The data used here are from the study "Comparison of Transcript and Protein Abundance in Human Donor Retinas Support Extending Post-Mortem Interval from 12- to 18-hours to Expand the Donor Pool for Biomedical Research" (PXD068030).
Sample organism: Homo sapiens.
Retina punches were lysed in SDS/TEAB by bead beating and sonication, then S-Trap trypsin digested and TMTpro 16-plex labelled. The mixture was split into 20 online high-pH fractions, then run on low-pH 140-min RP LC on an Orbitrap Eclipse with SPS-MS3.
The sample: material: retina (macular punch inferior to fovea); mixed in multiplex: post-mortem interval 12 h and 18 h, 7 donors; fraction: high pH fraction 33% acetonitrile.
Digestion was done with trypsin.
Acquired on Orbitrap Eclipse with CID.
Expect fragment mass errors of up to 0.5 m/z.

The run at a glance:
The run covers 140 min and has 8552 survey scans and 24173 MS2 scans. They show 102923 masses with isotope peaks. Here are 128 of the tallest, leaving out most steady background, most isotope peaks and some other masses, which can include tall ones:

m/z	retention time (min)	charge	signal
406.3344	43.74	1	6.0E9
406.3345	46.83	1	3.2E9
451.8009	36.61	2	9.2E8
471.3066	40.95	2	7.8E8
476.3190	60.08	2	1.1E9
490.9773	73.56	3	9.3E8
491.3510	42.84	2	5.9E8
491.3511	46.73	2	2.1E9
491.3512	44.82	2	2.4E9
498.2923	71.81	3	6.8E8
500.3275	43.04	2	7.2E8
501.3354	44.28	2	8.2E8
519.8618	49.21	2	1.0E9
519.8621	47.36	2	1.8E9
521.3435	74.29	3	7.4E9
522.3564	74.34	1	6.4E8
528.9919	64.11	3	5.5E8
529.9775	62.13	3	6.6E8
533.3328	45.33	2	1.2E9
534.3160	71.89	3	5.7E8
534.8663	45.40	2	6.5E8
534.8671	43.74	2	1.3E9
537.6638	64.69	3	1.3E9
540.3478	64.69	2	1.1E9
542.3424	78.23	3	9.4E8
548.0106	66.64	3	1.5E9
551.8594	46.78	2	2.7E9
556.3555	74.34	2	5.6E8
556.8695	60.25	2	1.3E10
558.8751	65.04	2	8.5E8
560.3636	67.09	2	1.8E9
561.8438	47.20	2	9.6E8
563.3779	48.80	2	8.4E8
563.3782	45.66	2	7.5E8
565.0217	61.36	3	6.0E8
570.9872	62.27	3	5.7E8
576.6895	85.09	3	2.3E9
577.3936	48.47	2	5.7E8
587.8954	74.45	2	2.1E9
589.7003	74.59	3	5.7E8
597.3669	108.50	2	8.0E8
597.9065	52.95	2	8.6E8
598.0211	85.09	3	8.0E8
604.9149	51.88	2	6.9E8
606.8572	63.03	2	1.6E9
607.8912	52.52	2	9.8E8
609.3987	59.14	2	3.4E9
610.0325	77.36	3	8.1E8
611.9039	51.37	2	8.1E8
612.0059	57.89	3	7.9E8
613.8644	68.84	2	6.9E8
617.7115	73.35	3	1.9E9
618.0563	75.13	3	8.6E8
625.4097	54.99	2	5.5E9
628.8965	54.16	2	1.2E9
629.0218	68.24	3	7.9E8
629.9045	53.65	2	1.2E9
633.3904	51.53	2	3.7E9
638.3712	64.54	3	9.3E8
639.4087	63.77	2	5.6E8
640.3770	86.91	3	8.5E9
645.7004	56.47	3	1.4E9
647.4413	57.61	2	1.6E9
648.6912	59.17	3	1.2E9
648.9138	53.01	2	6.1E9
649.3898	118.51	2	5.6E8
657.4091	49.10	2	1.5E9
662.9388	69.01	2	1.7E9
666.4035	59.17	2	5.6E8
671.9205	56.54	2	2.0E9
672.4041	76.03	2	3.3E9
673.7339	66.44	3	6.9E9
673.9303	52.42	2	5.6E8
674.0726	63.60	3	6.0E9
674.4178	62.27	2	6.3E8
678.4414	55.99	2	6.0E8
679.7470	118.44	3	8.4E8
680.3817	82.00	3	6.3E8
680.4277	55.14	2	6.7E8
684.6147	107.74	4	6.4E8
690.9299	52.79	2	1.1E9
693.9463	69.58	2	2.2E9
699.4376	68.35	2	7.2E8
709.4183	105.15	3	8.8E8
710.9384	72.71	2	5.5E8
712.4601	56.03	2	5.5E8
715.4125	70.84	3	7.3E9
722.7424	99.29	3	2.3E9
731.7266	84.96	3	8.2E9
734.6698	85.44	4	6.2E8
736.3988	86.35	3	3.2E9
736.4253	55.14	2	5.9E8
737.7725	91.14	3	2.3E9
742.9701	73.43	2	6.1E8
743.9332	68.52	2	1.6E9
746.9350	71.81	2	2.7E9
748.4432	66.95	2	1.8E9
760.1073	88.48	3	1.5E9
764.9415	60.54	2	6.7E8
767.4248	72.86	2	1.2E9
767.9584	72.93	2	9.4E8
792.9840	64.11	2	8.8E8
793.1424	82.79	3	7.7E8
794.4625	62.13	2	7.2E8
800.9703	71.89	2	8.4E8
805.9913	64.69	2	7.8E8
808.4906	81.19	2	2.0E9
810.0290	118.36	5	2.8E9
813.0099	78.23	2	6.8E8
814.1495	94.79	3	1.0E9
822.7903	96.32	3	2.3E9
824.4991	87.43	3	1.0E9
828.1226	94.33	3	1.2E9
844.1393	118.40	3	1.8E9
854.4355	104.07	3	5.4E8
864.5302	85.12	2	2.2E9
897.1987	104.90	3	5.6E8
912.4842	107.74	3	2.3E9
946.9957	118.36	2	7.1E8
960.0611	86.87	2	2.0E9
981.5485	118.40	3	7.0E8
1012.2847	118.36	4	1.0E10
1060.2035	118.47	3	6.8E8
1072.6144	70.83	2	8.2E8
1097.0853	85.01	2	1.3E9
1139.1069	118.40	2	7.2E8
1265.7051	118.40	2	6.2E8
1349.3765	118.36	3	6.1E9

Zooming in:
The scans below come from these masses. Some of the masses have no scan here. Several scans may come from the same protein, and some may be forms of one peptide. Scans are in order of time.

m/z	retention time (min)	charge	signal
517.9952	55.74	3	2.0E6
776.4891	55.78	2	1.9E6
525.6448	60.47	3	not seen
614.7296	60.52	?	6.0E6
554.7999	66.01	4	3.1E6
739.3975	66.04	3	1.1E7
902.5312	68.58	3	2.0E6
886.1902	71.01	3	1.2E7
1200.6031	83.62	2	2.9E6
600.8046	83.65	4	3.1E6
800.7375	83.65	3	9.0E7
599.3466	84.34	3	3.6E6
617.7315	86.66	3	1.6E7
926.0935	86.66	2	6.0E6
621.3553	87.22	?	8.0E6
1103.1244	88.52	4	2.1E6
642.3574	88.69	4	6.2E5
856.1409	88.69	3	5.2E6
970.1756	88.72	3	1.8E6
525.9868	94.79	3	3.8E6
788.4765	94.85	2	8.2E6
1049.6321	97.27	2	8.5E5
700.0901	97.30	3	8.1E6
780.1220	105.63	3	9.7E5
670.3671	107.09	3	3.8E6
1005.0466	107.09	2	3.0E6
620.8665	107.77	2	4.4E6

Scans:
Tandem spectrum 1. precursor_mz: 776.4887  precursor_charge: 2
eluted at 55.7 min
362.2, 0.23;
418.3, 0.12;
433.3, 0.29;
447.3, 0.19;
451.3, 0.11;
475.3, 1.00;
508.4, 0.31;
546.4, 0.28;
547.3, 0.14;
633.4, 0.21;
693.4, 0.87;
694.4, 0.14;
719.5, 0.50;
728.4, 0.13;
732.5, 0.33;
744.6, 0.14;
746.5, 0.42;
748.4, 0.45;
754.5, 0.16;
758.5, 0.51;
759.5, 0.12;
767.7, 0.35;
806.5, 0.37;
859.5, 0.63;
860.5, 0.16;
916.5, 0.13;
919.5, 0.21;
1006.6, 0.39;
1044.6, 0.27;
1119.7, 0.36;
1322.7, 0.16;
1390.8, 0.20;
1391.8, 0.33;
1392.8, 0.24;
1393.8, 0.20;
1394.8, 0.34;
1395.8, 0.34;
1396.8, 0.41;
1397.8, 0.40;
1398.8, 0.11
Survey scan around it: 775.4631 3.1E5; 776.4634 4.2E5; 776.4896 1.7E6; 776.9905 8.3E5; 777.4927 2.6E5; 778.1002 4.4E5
Assigned peaks: y1 (451.3), y2 (508.4), y4 (693.4), y5 (806.5), y6 (919.5), y7 (1006.6), y8 (1119.7), b1 (433.3), b2 (546.4), b3 (633.4), b4 (746.5), b5 (859.5), b6 (916.5), b7 (1044.6), b4-H2O (728.4), precursor-H2O(2+) (767.7), y4 M+1 (694.4), b5 M+1 (860.5)
Assignment: [TMTpro]-QISLIGQGK[TMTpro], probability 0.99
Source protein: Metabotropic glycine receptor (GPR158, Q5T848)

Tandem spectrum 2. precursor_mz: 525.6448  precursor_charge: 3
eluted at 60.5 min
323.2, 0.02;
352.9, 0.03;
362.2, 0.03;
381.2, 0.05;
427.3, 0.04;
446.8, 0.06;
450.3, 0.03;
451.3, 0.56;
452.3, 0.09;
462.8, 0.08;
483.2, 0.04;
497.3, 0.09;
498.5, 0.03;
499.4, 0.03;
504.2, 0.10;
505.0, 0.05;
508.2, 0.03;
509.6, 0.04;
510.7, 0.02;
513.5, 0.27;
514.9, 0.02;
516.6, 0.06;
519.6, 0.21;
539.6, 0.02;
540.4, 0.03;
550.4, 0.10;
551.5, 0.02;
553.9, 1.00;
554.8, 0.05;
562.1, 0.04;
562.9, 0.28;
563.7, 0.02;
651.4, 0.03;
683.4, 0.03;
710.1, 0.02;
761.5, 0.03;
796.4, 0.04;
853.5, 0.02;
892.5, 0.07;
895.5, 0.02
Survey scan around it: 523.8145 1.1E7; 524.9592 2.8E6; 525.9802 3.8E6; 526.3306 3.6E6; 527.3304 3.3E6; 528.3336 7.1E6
Assigned peaks: y1 (451.3), y2 (550.4), y3 (651.4), y6 (892.5), y6(2+) (446.8), b3 (683.4), b4 (796.4), b5 (853.5), b5(2+) (427.3), b6(2+) (462.8), b7(2+) (513.5), b8(2+) (562.9), y5-H2O (761.5), b7-H2O(2+) (504.2), b8-H2O(2+) (553.9), a2 (508.2), precursor-H2O(3+) (519.6), y1 M+1 (452.3), y2 M+1 (551.5)
Assignment: [TMTpro]-AC[Carbamidomethyl]FLGATVK[TMTpro], probability 0.99
Source protein: L-2-hydroxyglutarate dehydrogenase, mitochondrial (L2HGDH, Q9H9P8)

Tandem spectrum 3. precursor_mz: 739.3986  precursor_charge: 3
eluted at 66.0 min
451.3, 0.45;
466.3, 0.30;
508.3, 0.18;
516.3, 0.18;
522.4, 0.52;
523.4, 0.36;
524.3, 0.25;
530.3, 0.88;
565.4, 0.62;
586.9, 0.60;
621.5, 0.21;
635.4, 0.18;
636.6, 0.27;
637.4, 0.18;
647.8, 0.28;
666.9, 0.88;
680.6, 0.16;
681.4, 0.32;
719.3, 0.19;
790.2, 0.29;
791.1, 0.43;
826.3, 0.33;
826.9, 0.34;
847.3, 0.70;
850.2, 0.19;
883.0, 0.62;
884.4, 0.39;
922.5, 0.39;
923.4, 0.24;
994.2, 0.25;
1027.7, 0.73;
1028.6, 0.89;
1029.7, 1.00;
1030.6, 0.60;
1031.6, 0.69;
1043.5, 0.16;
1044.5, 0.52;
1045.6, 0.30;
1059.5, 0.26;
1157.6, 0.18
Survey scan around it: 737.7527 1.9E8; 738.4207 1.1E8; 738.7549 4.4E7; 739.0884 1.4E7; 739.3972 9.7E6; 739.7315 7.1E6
Assigned peaks: y1 (451.3), y2 (565.4), y3 (680.6), y5 (884.4), y6 (1044.5), y7 (1157.6), y8(2+) (647.8), y11(2+) (850.2), b4 (681.4), b6 (922.5), b7 (1059.5), b7(2+) (530.3), b8(2+) (586.9), b9(2+) (666.9), b12(2+) (826.9), y4-H2O (719.3), b6 M+1 (923.4), y6 M+1 (1045.6)
Assignment: [TMTpro]-AAAYLQHLC[Carbamidomethyl]FGDNK[TMTpro], probability 0.99
Source protein: Catenin delta-2 (CTNND2, Q9UQB3) (or a close relative)

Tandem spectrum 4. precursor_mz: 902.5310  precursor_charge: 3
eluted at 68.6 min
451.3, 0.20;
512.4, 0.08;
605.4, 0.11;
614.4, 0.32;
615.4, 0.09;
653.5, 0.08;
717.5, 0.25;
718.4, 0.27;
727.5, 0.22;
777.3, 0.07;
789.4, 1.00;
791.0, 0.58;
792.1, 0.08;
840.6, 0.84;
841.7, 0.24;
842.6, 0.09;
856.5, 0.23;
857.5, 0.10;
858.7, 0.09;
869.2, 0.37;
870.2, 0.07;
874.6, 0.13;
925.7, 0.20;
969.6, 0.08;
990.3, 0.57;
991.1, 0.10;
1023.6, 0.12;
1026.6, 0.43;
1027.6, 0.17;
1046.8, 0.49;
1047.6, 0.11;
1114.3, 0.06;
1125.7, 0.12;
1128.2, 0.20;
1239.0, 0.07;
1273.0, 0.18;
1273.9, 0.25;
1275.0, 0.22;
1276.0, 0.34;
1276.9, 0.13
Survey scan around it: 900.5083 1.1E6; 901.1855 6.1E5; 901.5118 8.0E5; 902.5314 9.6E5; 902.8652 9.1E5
Assigned peaks: y1 (451.3), y2 (614.4), y3 (727.5), y4 (856.5), y5 (969.6), y6 (1026.6), y7 (1125.7), b4 (1023.6), b4(2+) (512.4), b8(2+) (653.5), b9(2+) (717.5), b10(2+) (791.0), b11(2+) (840.6), b12(2+) (869.2), b13(2+) (925.7), b14(2+) (990.3), b15(2+) (1046.8), b16(2+) (1128.2), y2 M+1 (615.4), y4 M+1 (857.5), y6 M+1 (1027.6)
Assignment: [TMTpro]-K[TMTpro]GQTPGGAQFVGLELYK[TMTpro], probability 0.99
Source protein: Cullin-1 (CUL1, Q13616)

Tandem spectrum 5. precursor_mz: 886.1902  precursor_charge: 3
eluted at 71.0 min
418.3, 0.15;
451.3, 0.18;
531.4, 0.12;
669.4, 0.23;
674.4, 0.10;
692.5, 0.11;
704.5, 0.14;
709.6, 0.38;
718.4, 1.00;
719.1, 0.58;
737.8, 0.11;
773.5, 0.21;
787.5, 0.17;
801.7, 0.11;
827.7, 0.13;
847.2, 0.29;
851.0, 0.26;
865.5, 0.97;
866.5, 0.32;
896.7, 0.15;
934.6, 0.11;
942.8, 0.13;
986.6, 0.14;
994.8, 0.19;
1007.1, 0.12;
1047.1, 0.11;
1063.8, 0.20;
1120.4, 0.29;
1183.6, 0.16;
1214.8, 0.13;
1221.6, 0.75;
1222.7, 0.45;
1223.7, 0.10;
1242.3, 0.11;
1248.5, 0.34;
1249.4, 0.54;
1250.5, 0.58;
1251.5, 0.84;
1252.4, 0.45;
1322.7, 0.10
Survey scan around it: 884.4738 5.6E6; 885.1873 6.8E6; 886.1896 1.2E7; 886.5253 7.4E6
Assigned peaks: y1 (451.3), y3 (669.4), y5 (865.5), y8 (1221.6), y9(2+) (827.7), y11(2+) (942.8), y12(2+) (1007.1), y13(2+) (1063.8), y14(2+) (1120.4), b1 (418.3), b2 (531.4), b4 (773.5), b7(2+) (718.4), b9(2+) (847.2), b10(2+) (896.7), b12(2+) (994.8), y13(3+) or b7-H2O(2+) (709.6), y5 M+1 (866.5), y8 M+1 (1222.7)
Assignment: [TMTpro]-LIIEETK[TMTpro]PC[Carbamidomethyl]VPVSMK[TMTpro], probability 0.99
Source protein: Ankyrin-3 (ANK3, Q12955)

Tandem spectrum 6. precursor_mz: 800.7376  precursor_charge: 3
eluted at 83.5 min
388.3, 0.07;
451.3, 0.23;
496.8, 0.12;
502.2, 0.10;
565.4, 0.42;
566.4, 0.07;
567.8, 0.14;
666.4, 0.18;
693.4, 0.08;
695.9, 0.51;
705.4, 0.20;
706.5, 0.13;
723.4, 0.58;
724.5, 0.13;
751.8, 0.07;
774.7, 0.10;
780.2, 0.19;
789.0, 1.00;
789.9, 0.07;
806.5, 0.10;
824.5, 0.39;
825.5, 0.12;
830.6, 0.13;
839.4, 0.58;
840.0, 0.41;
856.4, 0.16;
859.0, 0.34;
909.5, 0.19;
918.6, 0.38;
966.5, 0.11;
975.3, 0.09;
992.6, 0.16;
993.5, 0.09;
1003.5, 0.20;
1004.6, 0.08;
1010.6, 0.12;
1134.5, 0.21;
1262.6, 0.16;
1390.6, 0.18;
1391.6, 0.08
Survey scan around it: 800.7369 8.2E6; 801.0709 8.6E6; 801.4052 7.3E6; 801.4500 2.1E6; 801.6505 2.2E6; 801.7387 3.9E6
Assigned peaks: y1 (451.3), y2 (565.4), y3 (666.4), y4 (723.4), y5 (824.5), y6 (1010.6), b3 (693.4), b4 (856.4), b5 (1003.5), b5(2+) (502.2), b6 (1134.5), b6(2+) (567.8), b7 (1262.6), b8 (1390.6), b8(2+) (695.9), b9(2+) (789.0), b10(2+) (839.4), y4-H2O (705.4), y5-H2O (806.5), y6-H2O (992.6), b10-H2O(2+) (830.6), b11-H2O(2+) (859.0), b13-H2O(2+) (966.5), b12-H2O(2+) or y12-H2O(2+) (909.5), y12(2+) or b12(2+) (918.6), y2 M+1 (566.4), y4 M+1 (724.5), y5 M+1 (825.5), b5 M+1 (1004.6), b8 M+1 (1391.6)
Assignment: [TMTpro]-EMQYFMQQWTGTNK[TMTpro], probability 0.99
Source protein: Microtubule-associated protein 1B (MAP1B, P46821)

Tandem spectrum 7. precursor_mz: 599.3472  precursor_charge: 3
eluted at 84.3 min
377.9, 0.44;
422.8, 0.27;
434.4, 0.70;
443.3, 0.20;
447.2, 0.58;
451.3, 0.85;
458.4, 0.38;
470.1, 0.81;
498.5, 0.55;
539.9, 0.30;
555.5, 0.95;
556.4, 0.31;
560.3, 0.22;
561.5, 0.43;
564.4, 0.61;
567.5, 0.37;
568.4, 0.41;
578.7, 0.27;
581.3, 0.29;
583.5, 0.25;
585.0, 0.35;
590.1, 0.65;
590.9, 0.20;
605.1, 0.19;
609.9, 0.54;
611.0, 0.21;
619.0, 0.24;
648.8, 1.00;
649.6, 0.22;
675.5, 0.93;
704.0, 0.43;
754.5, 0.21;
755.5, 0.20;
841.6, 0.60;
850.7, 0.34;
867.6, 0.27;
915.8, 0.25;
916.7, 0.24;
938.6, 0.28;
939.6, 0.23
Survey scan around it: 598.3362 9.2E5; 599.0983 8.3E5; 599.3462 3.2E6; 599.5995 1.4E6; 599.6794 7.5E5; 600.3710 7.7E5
Assigned peaks: y4 (447.2), y5 (560.3), b7(2+) (539.9), b9(2+) (619.0), b10(2+) (675.5), b11(2+) (704.0)
Assignment: [TMTpro]-DIVLVAYSALGSQR, probability 0.60
Source protein: Aldo-keto reductase family 1 member C3 (AKR1C3, P42330) (or a close relative), if the peptide is right

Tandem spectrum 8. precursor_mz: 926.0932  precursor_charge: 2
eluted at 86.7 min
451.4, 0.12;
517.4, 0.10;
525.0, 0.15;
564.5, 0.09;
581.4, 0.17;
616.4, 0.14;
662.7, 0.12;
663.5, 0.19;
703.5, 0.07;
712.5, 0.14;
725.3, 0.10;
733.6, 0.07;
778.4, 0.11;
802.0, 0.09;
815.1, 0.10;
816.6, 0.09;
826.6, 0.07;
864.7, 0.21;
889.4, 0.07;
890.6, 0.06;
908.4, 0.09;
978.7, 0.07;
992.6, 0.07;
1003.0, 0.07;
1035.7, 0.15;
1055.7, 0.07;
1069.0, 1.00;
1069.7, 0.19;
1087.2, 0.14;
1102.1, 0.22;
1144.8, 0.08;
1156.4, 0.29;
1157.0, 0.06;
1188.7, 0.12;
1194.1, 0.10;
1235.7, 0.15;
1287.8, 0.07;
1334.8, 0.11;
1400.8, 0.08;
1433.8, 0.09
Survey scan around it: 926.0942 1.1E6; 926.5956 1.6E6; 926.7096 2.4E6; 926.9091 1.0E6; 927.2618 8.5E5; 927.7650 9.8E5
Assigned peaks: y1 (451.4), y2 (564.5), y3 (663.5), y4 (778.4), y6 (978.7), y7 (1035.7), y9 (1235.7), y10 (1334.8), y11 (1433.8), b2 (517.4), b3 (616.4), b4 (703.5), b5 (816.6), b9 (1188.7), b10 (1287.8), b11 (1400.8), b8-H2O (1055.7)
Assignment: [TMTpro]-LVVSLGTVDVLK[TMTpro], probability 0.99
Source protein: Cytochrome P450 20A1 (CYP20A1, Q6UW02)

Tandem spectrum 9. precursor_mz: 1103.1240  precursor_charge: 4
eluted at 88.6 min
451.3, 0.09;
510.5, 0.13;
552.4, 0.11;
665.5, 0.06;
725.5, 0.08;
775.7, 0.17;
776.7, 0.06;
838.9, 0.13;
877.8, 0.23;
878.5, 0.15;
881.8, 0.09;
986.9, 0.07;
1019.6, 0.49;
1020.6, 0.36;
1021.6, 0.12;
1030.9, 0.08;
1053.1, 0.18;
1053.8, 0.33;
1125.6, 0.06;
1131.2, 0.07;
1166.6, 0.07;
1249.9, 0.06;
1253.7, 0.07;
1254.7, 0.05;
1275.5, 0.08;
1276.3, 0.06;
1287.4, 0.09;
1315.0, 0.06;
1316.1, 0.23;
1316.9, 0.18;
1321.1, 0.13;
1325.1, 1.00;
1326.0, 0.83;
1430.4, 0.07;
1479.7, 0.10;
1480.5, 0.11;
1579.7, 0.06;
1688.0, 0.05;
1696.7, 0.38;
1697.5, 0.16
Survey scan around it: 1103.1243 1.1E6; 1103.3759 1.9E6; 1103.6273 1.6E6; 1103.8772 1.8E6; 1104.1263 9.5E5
Assigned peaks: y1 (451.3), y2 (552.4), y3 (665.5), y7 (1019.6), y7(2+) (510.5), y9 (1253.7), y14(2+) (881.8), b8(2+) (775.7), b14(2+) (1030.9), b19(2+) (1275.5), b20(2+) (1325.1), b23(2+) (1479.7), y7 M+1 (1020.6), y9 M+1 (1254.7)
Assignment: [TMTpro]-IK[TMTpro]QESNQIGPEGGILSSTTVPLVQASFPEGALTK[TMTpro], probability 0.90
Source protein: Ankyrin-3 (ANK3, Q12955)

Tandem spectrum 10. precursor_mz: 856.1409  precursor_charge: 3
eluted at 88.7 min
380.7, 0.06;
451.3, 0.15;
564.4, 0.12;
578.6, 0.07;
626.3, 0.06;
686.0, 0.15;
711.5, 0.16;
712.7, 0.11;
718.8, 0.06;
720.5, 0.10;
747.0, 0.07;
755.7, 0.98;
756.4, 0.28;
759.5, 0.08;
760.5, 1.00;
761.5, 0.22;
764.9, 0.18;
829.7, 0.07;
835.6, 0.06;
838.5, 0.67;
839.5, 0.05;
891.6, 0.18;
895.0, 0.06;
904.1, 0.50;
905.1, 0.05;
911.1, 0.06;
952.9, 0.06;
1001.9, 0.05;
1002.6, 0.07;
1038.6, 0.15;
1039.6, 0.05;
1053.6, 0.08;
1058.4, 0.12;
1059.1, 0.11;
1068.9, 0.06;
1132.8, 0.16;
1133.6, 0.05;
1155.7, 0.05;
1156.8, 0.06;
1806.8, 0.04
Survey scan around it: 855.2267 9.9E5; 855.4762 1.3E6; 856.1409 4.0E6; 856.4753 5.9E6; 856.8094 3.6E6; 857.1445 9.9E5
Assigned peaks: y1 (451.3), y2 (564.4), y4 (760.5), y4(2+) (380.7), y5 (891.6), y6 (1038.6), b7 (1053.6), b10(2+) (686.0), b12(2+) (764.9), b13(2+) (838.5), b14 (1806.8), b14(2+) (904.1), b16(2+) (1001.9), b17(2+) (1058.4), b9-H2O(2+) (626.3), b11-H2O(2+) (720.5), b12-H2O(2+) (755.7), b13-H2O(2+) (829.7), b14-H2O(2+) (895.0), y4 M+1 (761.5), y6 M+1 (1039.6)
Assignment: [TMTpro]-IVSTSNFSETSAFMPVLK[TMTpro], probability 0.90
Source protein: Protein transport protein Sec31A (SEC31A, O94979)

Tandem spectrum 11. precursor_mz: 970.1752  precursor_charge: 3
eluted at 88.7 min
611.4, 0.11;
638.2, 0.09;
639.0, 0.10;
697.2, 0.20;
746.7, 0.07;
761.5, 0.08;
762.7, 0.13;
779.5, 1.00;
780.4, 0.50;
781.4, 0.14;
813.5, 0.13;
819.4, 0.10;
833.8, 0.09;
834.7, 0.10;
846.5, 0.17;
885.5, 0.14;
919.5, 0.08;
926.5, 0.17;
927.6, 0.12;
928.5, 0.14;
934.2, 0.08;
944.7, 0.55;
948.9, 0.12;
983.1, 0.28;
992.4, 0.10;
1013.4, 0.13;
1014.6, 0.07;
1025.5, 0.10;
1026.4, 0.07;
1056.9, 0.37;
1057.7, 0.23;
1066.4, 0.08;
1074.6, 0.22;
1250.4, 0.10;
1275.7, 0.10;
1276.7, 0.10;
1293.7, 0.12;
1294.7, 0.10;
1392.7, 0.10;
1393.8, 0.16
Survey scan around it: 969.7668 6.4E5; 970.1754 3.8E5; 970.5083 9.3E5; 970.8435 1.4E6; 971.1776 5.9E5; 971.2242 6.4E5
Assigned peaks: y2 (611.4), y4 (779.5), y5 (926.5), y6 (1013.4), y17(2+) (1074.6), b6 (919.5), b10 (1293.7), b11 (1392.7), b11(2+) (697.2), b12(2+) (762.7), b10-H2O (1275.7), b16-H2O(2+) (983.1), b17-H2O(2+) (1056.9), y4 M+1 (780.4), y5 M+1 (927.6), y6 M+1 (1014.6), b10-H2O M+1 (1276.7), b10 M+1 (1294.7)
Assignment: [TMTpro]-IMVLASSSTVVMQDESFPAC[Carbamidomethyl]K[TMTpro], probability 0.90
Source protein: Microtubule-associated protein 1B (MAP1B, P46821)

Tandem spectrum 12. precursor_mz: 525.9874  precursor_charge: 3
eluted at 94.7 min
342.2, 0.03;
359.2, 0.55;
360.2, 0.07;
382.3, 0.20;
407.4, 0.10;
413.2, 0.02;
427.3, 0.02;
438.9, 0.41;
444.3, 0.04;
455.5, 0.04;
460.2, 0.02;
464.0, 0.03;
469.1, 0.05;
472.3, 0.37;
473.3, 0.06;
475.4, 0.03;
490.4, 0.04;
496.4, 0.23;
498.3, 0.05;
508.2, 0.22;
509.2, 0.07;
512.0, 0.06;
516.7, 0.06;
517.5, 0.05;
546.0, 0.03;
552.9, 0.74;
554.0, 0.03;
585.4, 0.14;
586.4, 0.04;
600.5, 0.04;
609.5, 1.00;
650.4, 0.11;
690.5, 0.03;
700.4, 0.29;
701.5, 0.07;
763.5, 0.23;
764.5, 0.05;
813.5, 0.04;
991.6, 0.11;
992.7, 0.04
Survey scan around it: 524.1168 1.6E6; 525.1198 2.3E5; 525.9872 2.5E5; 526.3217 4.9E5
Assigned peaks: y3 (359.2), y4 (472.3), y5 (585.4), y6 (700.4), y7 (813.5), y7(2+) (407.4), y8(2+) (464.0), b3 (650.4), b4 (763.5), b4(2+) (382.3), b5(2+) (438.9), b6 (991.6), b6(2+) (496.4), b7(2+) (552.9), b8(2+) (609.5), b8-H2O(2+) (600.5), y3 M+1 (360.2), y4 M+1 (473.3), y5 M+1 (586.4), b4 M+1 (764.5), b6 M+1 (992.7)
Assignment: [TMTpro]-TMLLLDILPSR, probability 0.99
Source protein: Death domain-containing protein CRADD (CRADD, P78560)

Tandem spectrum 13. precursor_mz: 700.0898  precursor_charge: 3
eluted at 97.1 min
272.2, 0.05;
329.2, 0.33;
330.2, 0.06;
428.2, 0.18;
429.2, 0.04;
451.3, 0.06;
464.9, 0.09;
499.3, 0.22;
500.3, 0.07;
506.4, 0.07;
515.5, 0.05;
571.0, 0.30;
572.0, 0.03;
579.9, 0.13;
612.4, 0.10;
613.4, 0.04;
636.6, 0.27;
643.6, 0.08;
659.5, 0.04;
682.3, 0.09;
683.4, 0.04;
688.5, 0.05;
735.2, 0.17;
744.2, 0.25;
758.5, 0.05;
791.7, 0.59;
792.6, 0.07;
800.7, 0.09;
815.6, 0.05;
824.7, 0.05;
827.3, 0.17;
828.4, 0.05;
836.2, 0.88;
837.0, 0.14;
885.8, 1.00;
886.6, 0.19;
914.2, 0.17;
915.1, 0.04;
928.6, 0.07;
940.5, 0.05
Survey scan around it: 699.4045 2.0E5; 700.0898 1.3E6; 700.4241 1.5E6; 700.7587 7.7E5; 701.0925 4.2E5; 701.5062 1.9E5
Assigned peaks: y2 (272.2), y3 (329.2), y4 (428.2), y5 (499.3), y6 (612.4), y9 (940.5), b3 (659.5), b4 (758.5), b5 (815.6), b6 (928.6), b6(2+) (464.9), b8(2+) (579.9), b9(2+) (636.6), b11(2+) (744.2), b12(2+) (800.7), b13(2+) (836.2), b14(2+) (885.8), b15(2+) (914.2), y7-NH3 (682.3), b8-H2O(2+) (571.0), b11-H2O(2+) (735.2), b12-H2O(2+) (791.7), y8 or b13-H2O(2+) (827.3), y4 M+1 (429.2), y5 M+1 (500.3), y6 M+1 (613.4), y7-NH3 M+1 (683.4)
Assignment: [TMTpro]-IQIVGLTELQSLAVGPR, probability 0.99
Source protein: Chitobiosyldiphosphodolichol beta-mannosyltransferase (ALG1, Q9BT22)

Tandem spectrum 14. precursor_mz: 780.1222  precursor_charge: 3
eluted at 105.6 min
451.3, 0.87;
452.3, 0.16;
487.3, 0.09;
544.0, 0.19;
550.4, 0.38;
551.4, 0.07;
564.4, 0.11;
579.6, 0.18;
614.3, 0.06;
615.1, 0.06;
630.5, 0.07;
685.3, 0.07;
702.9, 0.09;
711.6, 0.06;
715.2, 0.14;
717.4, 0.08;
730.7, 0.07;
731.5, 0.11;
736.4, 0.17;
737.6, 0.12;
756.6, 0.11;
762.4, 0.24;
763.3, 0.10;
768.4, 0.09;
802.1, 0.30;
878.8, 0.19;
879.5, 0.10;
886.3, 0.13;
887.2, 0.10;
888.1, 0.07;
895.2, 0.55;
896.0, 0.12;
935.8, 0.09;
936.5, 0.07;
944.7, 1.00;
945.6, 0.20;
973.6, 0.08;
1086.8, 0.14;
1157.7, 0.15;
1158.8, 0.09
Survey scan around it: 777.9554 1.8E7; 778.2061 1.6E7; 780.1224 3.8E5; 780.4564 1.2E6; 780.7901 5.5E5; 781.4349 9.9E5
Assigned peaks: y1 (451.3), y2 (550.4), y3 (736.4), b3 (630.5), b4 (731.5), b6 (973.6), b7 (1086.8), b7(2+) (544.0), b8 (1157.7), b8(2+) (579.6), b12(2+) (802.1), b13(2+) (895.2), b14(2+) (944.7), y1 M+1 (452.3), y2 M+1 (551.4), b8 M+1 (1158.8)
Assignment: [TMTpro]-VLLTELLASNDEWVK[TMTpro], probability 0.99
Source protein: Ankyrin-3 (ANK3, Q12955)

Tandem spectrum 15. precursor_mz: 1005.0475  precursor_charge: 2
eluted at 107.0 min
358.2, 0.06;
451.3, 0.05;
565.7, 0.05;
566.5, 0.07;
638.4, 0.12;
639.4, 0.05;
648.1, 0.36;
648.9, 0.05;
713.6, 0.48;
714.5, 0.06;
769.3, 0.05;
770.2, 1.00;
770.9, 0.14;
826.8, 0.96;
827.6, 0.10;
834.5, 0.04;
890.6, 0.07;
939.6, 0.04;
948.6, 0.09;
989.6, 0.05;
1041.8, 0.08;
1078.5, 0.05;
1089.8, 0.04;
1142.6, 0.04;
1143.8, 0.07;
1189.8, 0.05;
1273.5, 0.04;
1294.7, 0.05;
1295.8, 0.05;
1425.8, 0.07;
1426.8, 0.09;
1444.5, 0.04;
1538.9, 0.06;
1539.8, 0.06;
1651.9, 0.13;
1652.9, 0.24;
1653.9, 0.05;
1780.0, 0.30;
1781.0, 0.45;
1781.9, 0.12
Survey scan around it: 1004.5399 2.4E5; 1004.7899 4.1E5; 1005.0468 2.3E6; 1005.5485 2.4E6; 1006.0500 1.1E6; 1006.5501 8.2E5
Assigned peaks: y3 (358.2), b3 (638.4), b5 (834.5), b6 (948.6), b9 (1294.7), b10 (1425.8), b11 (1538.9), b12 (1651.9), b13 (1780.0), b7-NH3 (1078.5), b3 M+1 (639.4), b11 M+1 (1539.8)
Assignment: [TMTpro]-YGLPVNFQAMLLQPN, probability 0.90
Source protein: V-type proton ATPase subunit C 1 (ATP6V1C1, P21283)

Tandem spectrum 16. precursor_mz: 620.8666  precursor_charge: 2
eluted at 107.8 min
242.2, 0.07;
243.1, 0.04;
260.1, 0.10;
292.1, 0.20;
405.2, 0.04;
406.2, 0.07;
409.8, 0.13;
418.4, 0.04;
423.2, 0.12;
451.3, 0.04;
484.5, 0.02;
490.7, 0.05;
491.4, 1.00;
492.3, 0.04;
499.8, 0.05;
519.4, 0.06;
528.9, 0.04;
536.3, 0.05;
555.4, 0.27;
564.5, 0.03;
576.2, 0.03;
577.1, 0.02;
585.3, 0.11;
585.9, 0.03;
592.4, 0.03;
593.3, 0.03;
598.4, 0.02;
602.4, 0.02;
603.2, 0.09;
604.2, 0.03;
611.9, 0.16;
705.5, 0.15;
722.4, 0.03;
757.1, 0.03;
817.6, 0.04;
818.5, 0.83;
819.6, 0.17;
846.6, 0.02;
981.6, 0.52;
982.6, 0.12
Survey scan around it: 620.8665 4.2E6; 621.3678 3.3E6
Assigned peaks: y2 (260.1), y3 (423.2), y4 (536.3), y5 (722.4), b1 (418.4), b2 (519.4), b3 (705.5), b4 (818.5), b5 (981.6), y2-H2O (242.2), y3-H2O (405.2), y3-NH3 (406.2), a2 (491.4), precursor-H2O(2+) (611.9), b4 M+1 (819.6), b5 M+1 (982.6)
Assignment: [TMTpro]-LTWLYQL, probability 0.99
Source protein: Cullin-1 (CUL1, Q13616)

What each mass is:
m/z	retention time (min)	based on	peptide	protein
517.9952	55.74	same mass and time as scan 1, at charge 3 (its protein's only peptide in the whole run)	[TMTpro]-QISLIGQGK[TMTpro]	GPR158 (rests on one peptide)
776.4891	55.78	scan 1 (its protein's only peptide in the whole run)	[TMTpro]-QISLIGQGK[TMTpro]	GPR158 (rests on one peptide)
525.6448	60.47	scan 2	[TMTpro]-AC[Carbamidomethyl]FLGATVK[TMTpro]	L2HGDH
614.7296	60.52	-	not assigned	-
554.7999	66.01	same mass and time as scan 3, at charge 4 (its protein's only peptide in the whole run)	[TMTpro]-AAAYLQHLC[Carbamidomethyl]FGDNK[TMTpro]	CTNND2 (or a close relative) (rests on one peptide)
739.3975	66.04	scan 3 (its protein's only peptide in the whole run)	[TMTpro]-AAAYLQHLC[Carbamidomethyl]FGDNK[TMTpro]	CTNND2 (or a close relative) (rests on one peptide)
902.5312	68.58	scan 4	[TMTpro]-K[TMTpro]GQTPGGAQFVGLELYK[TMTpro]	CUL1
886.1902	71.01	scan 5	[TMTpro]-LIIEETK[TMTpro]PC[Carbamidomethyl]VPVSMK[TMTpro]	ANK3
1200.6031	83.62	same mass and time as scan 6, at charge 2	[TMTpro]-EMQYFMQQWTGTNK[TMTpro]	MAP1B
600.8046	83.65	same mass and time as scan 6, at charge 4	[TMTpro]-EMQYFMQQWTGTNK[TMTpro]	MAP1B
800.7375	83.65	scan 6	[TMTpro]-EMQYFMQQWTGTNK[TMTpro]	MAP1B
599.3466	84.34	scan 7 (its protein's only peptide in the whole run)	[TMTpro]-DIVLVAYSALGSQR (uncertain)	AKR1C3 (or a close relative), if the peptide is right (rests on one peptide)
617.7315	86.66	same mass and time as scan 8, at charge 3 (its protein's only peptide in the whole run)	[TMTpro]-LVVSLGTVDVLK[TMTpro]	CYP20A1 (rests on one peptide)
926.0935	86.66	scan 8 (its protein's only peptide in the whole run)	[TMTpro]-LVVSLGTVDVLK[TMTpro]	CYP20A1 (rests on one peptide)
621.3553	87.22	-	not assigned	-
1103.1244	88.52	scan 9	[TMTpro]-IK[TMTpro]QESNQIGPEGGILSSTTVPLVQASFPEGALTK[TMTpro]	ANK3
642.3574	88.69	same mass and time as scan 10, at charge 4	[TMTpro]-IVSTSNFSETSAFMPVLK[TMTpro]	SEC31A
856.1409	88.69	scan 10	[TMTpro]-IVSTSNFSETSAFMPVLK[TMTpro]	SEC31A
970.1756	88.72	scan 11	[TMTpro]-IMVLASSSTVVMQDESFPAC[Carbamidomethyl]K[TMTpro]	MAP1B
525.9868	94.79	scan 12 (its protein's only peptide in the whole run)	[TMTpro]-TMLLLDILPSR	CRADD (rests on one peptide)
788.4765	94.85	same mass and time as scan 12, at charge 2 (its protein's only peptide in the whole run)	[TMTpro]-TMLLLDILPSR	CRADD (rests on one peptide)
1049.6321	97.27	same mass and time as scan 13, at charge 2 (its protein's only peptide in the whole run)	[TMTpro]-IQIVGLTELQSLAVGPR	ALG1 (rests on one peptide)
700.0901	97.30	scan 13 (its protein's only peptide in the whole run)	[TMTpro]-IQIVGLTELQSLAVGPR	ALG1 (rests on one peptide)
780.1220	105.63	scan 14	[TMTpro]-VLLTELLASNDEWVK[TMTpro]	ANK3
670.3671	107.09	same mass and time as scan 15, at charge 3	[TMTpro]-YGLPVNFQAMLLQPN	ATP6V1C1
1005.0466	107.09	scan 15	[TMTpro]-YGLPVNFQAMLLQPN	ATP6V1C1
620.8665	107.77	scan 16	[TMTpro]-LTWLYQL	CUL1

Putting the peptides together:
- Scans 4 and 16: 2 peptides of Cullin-1 (CUL1, Q13616). These scans cover residues 74-90 and 579-585 of its 776 residues.
- Scans 5, 9 and 14: 3 peptides of Ankyrin-3 (ANK3, Q12955). These scans cover residues 1140-1173, 2634-2648 and 4313-4327 of its 4377 residues.
- Scans 6 and 11: 2 peptides of Microtubule-associated protein 1B (MAP1B, P46821). These scans cover residues 433-446 and 2445-2465 of its 2468 residues.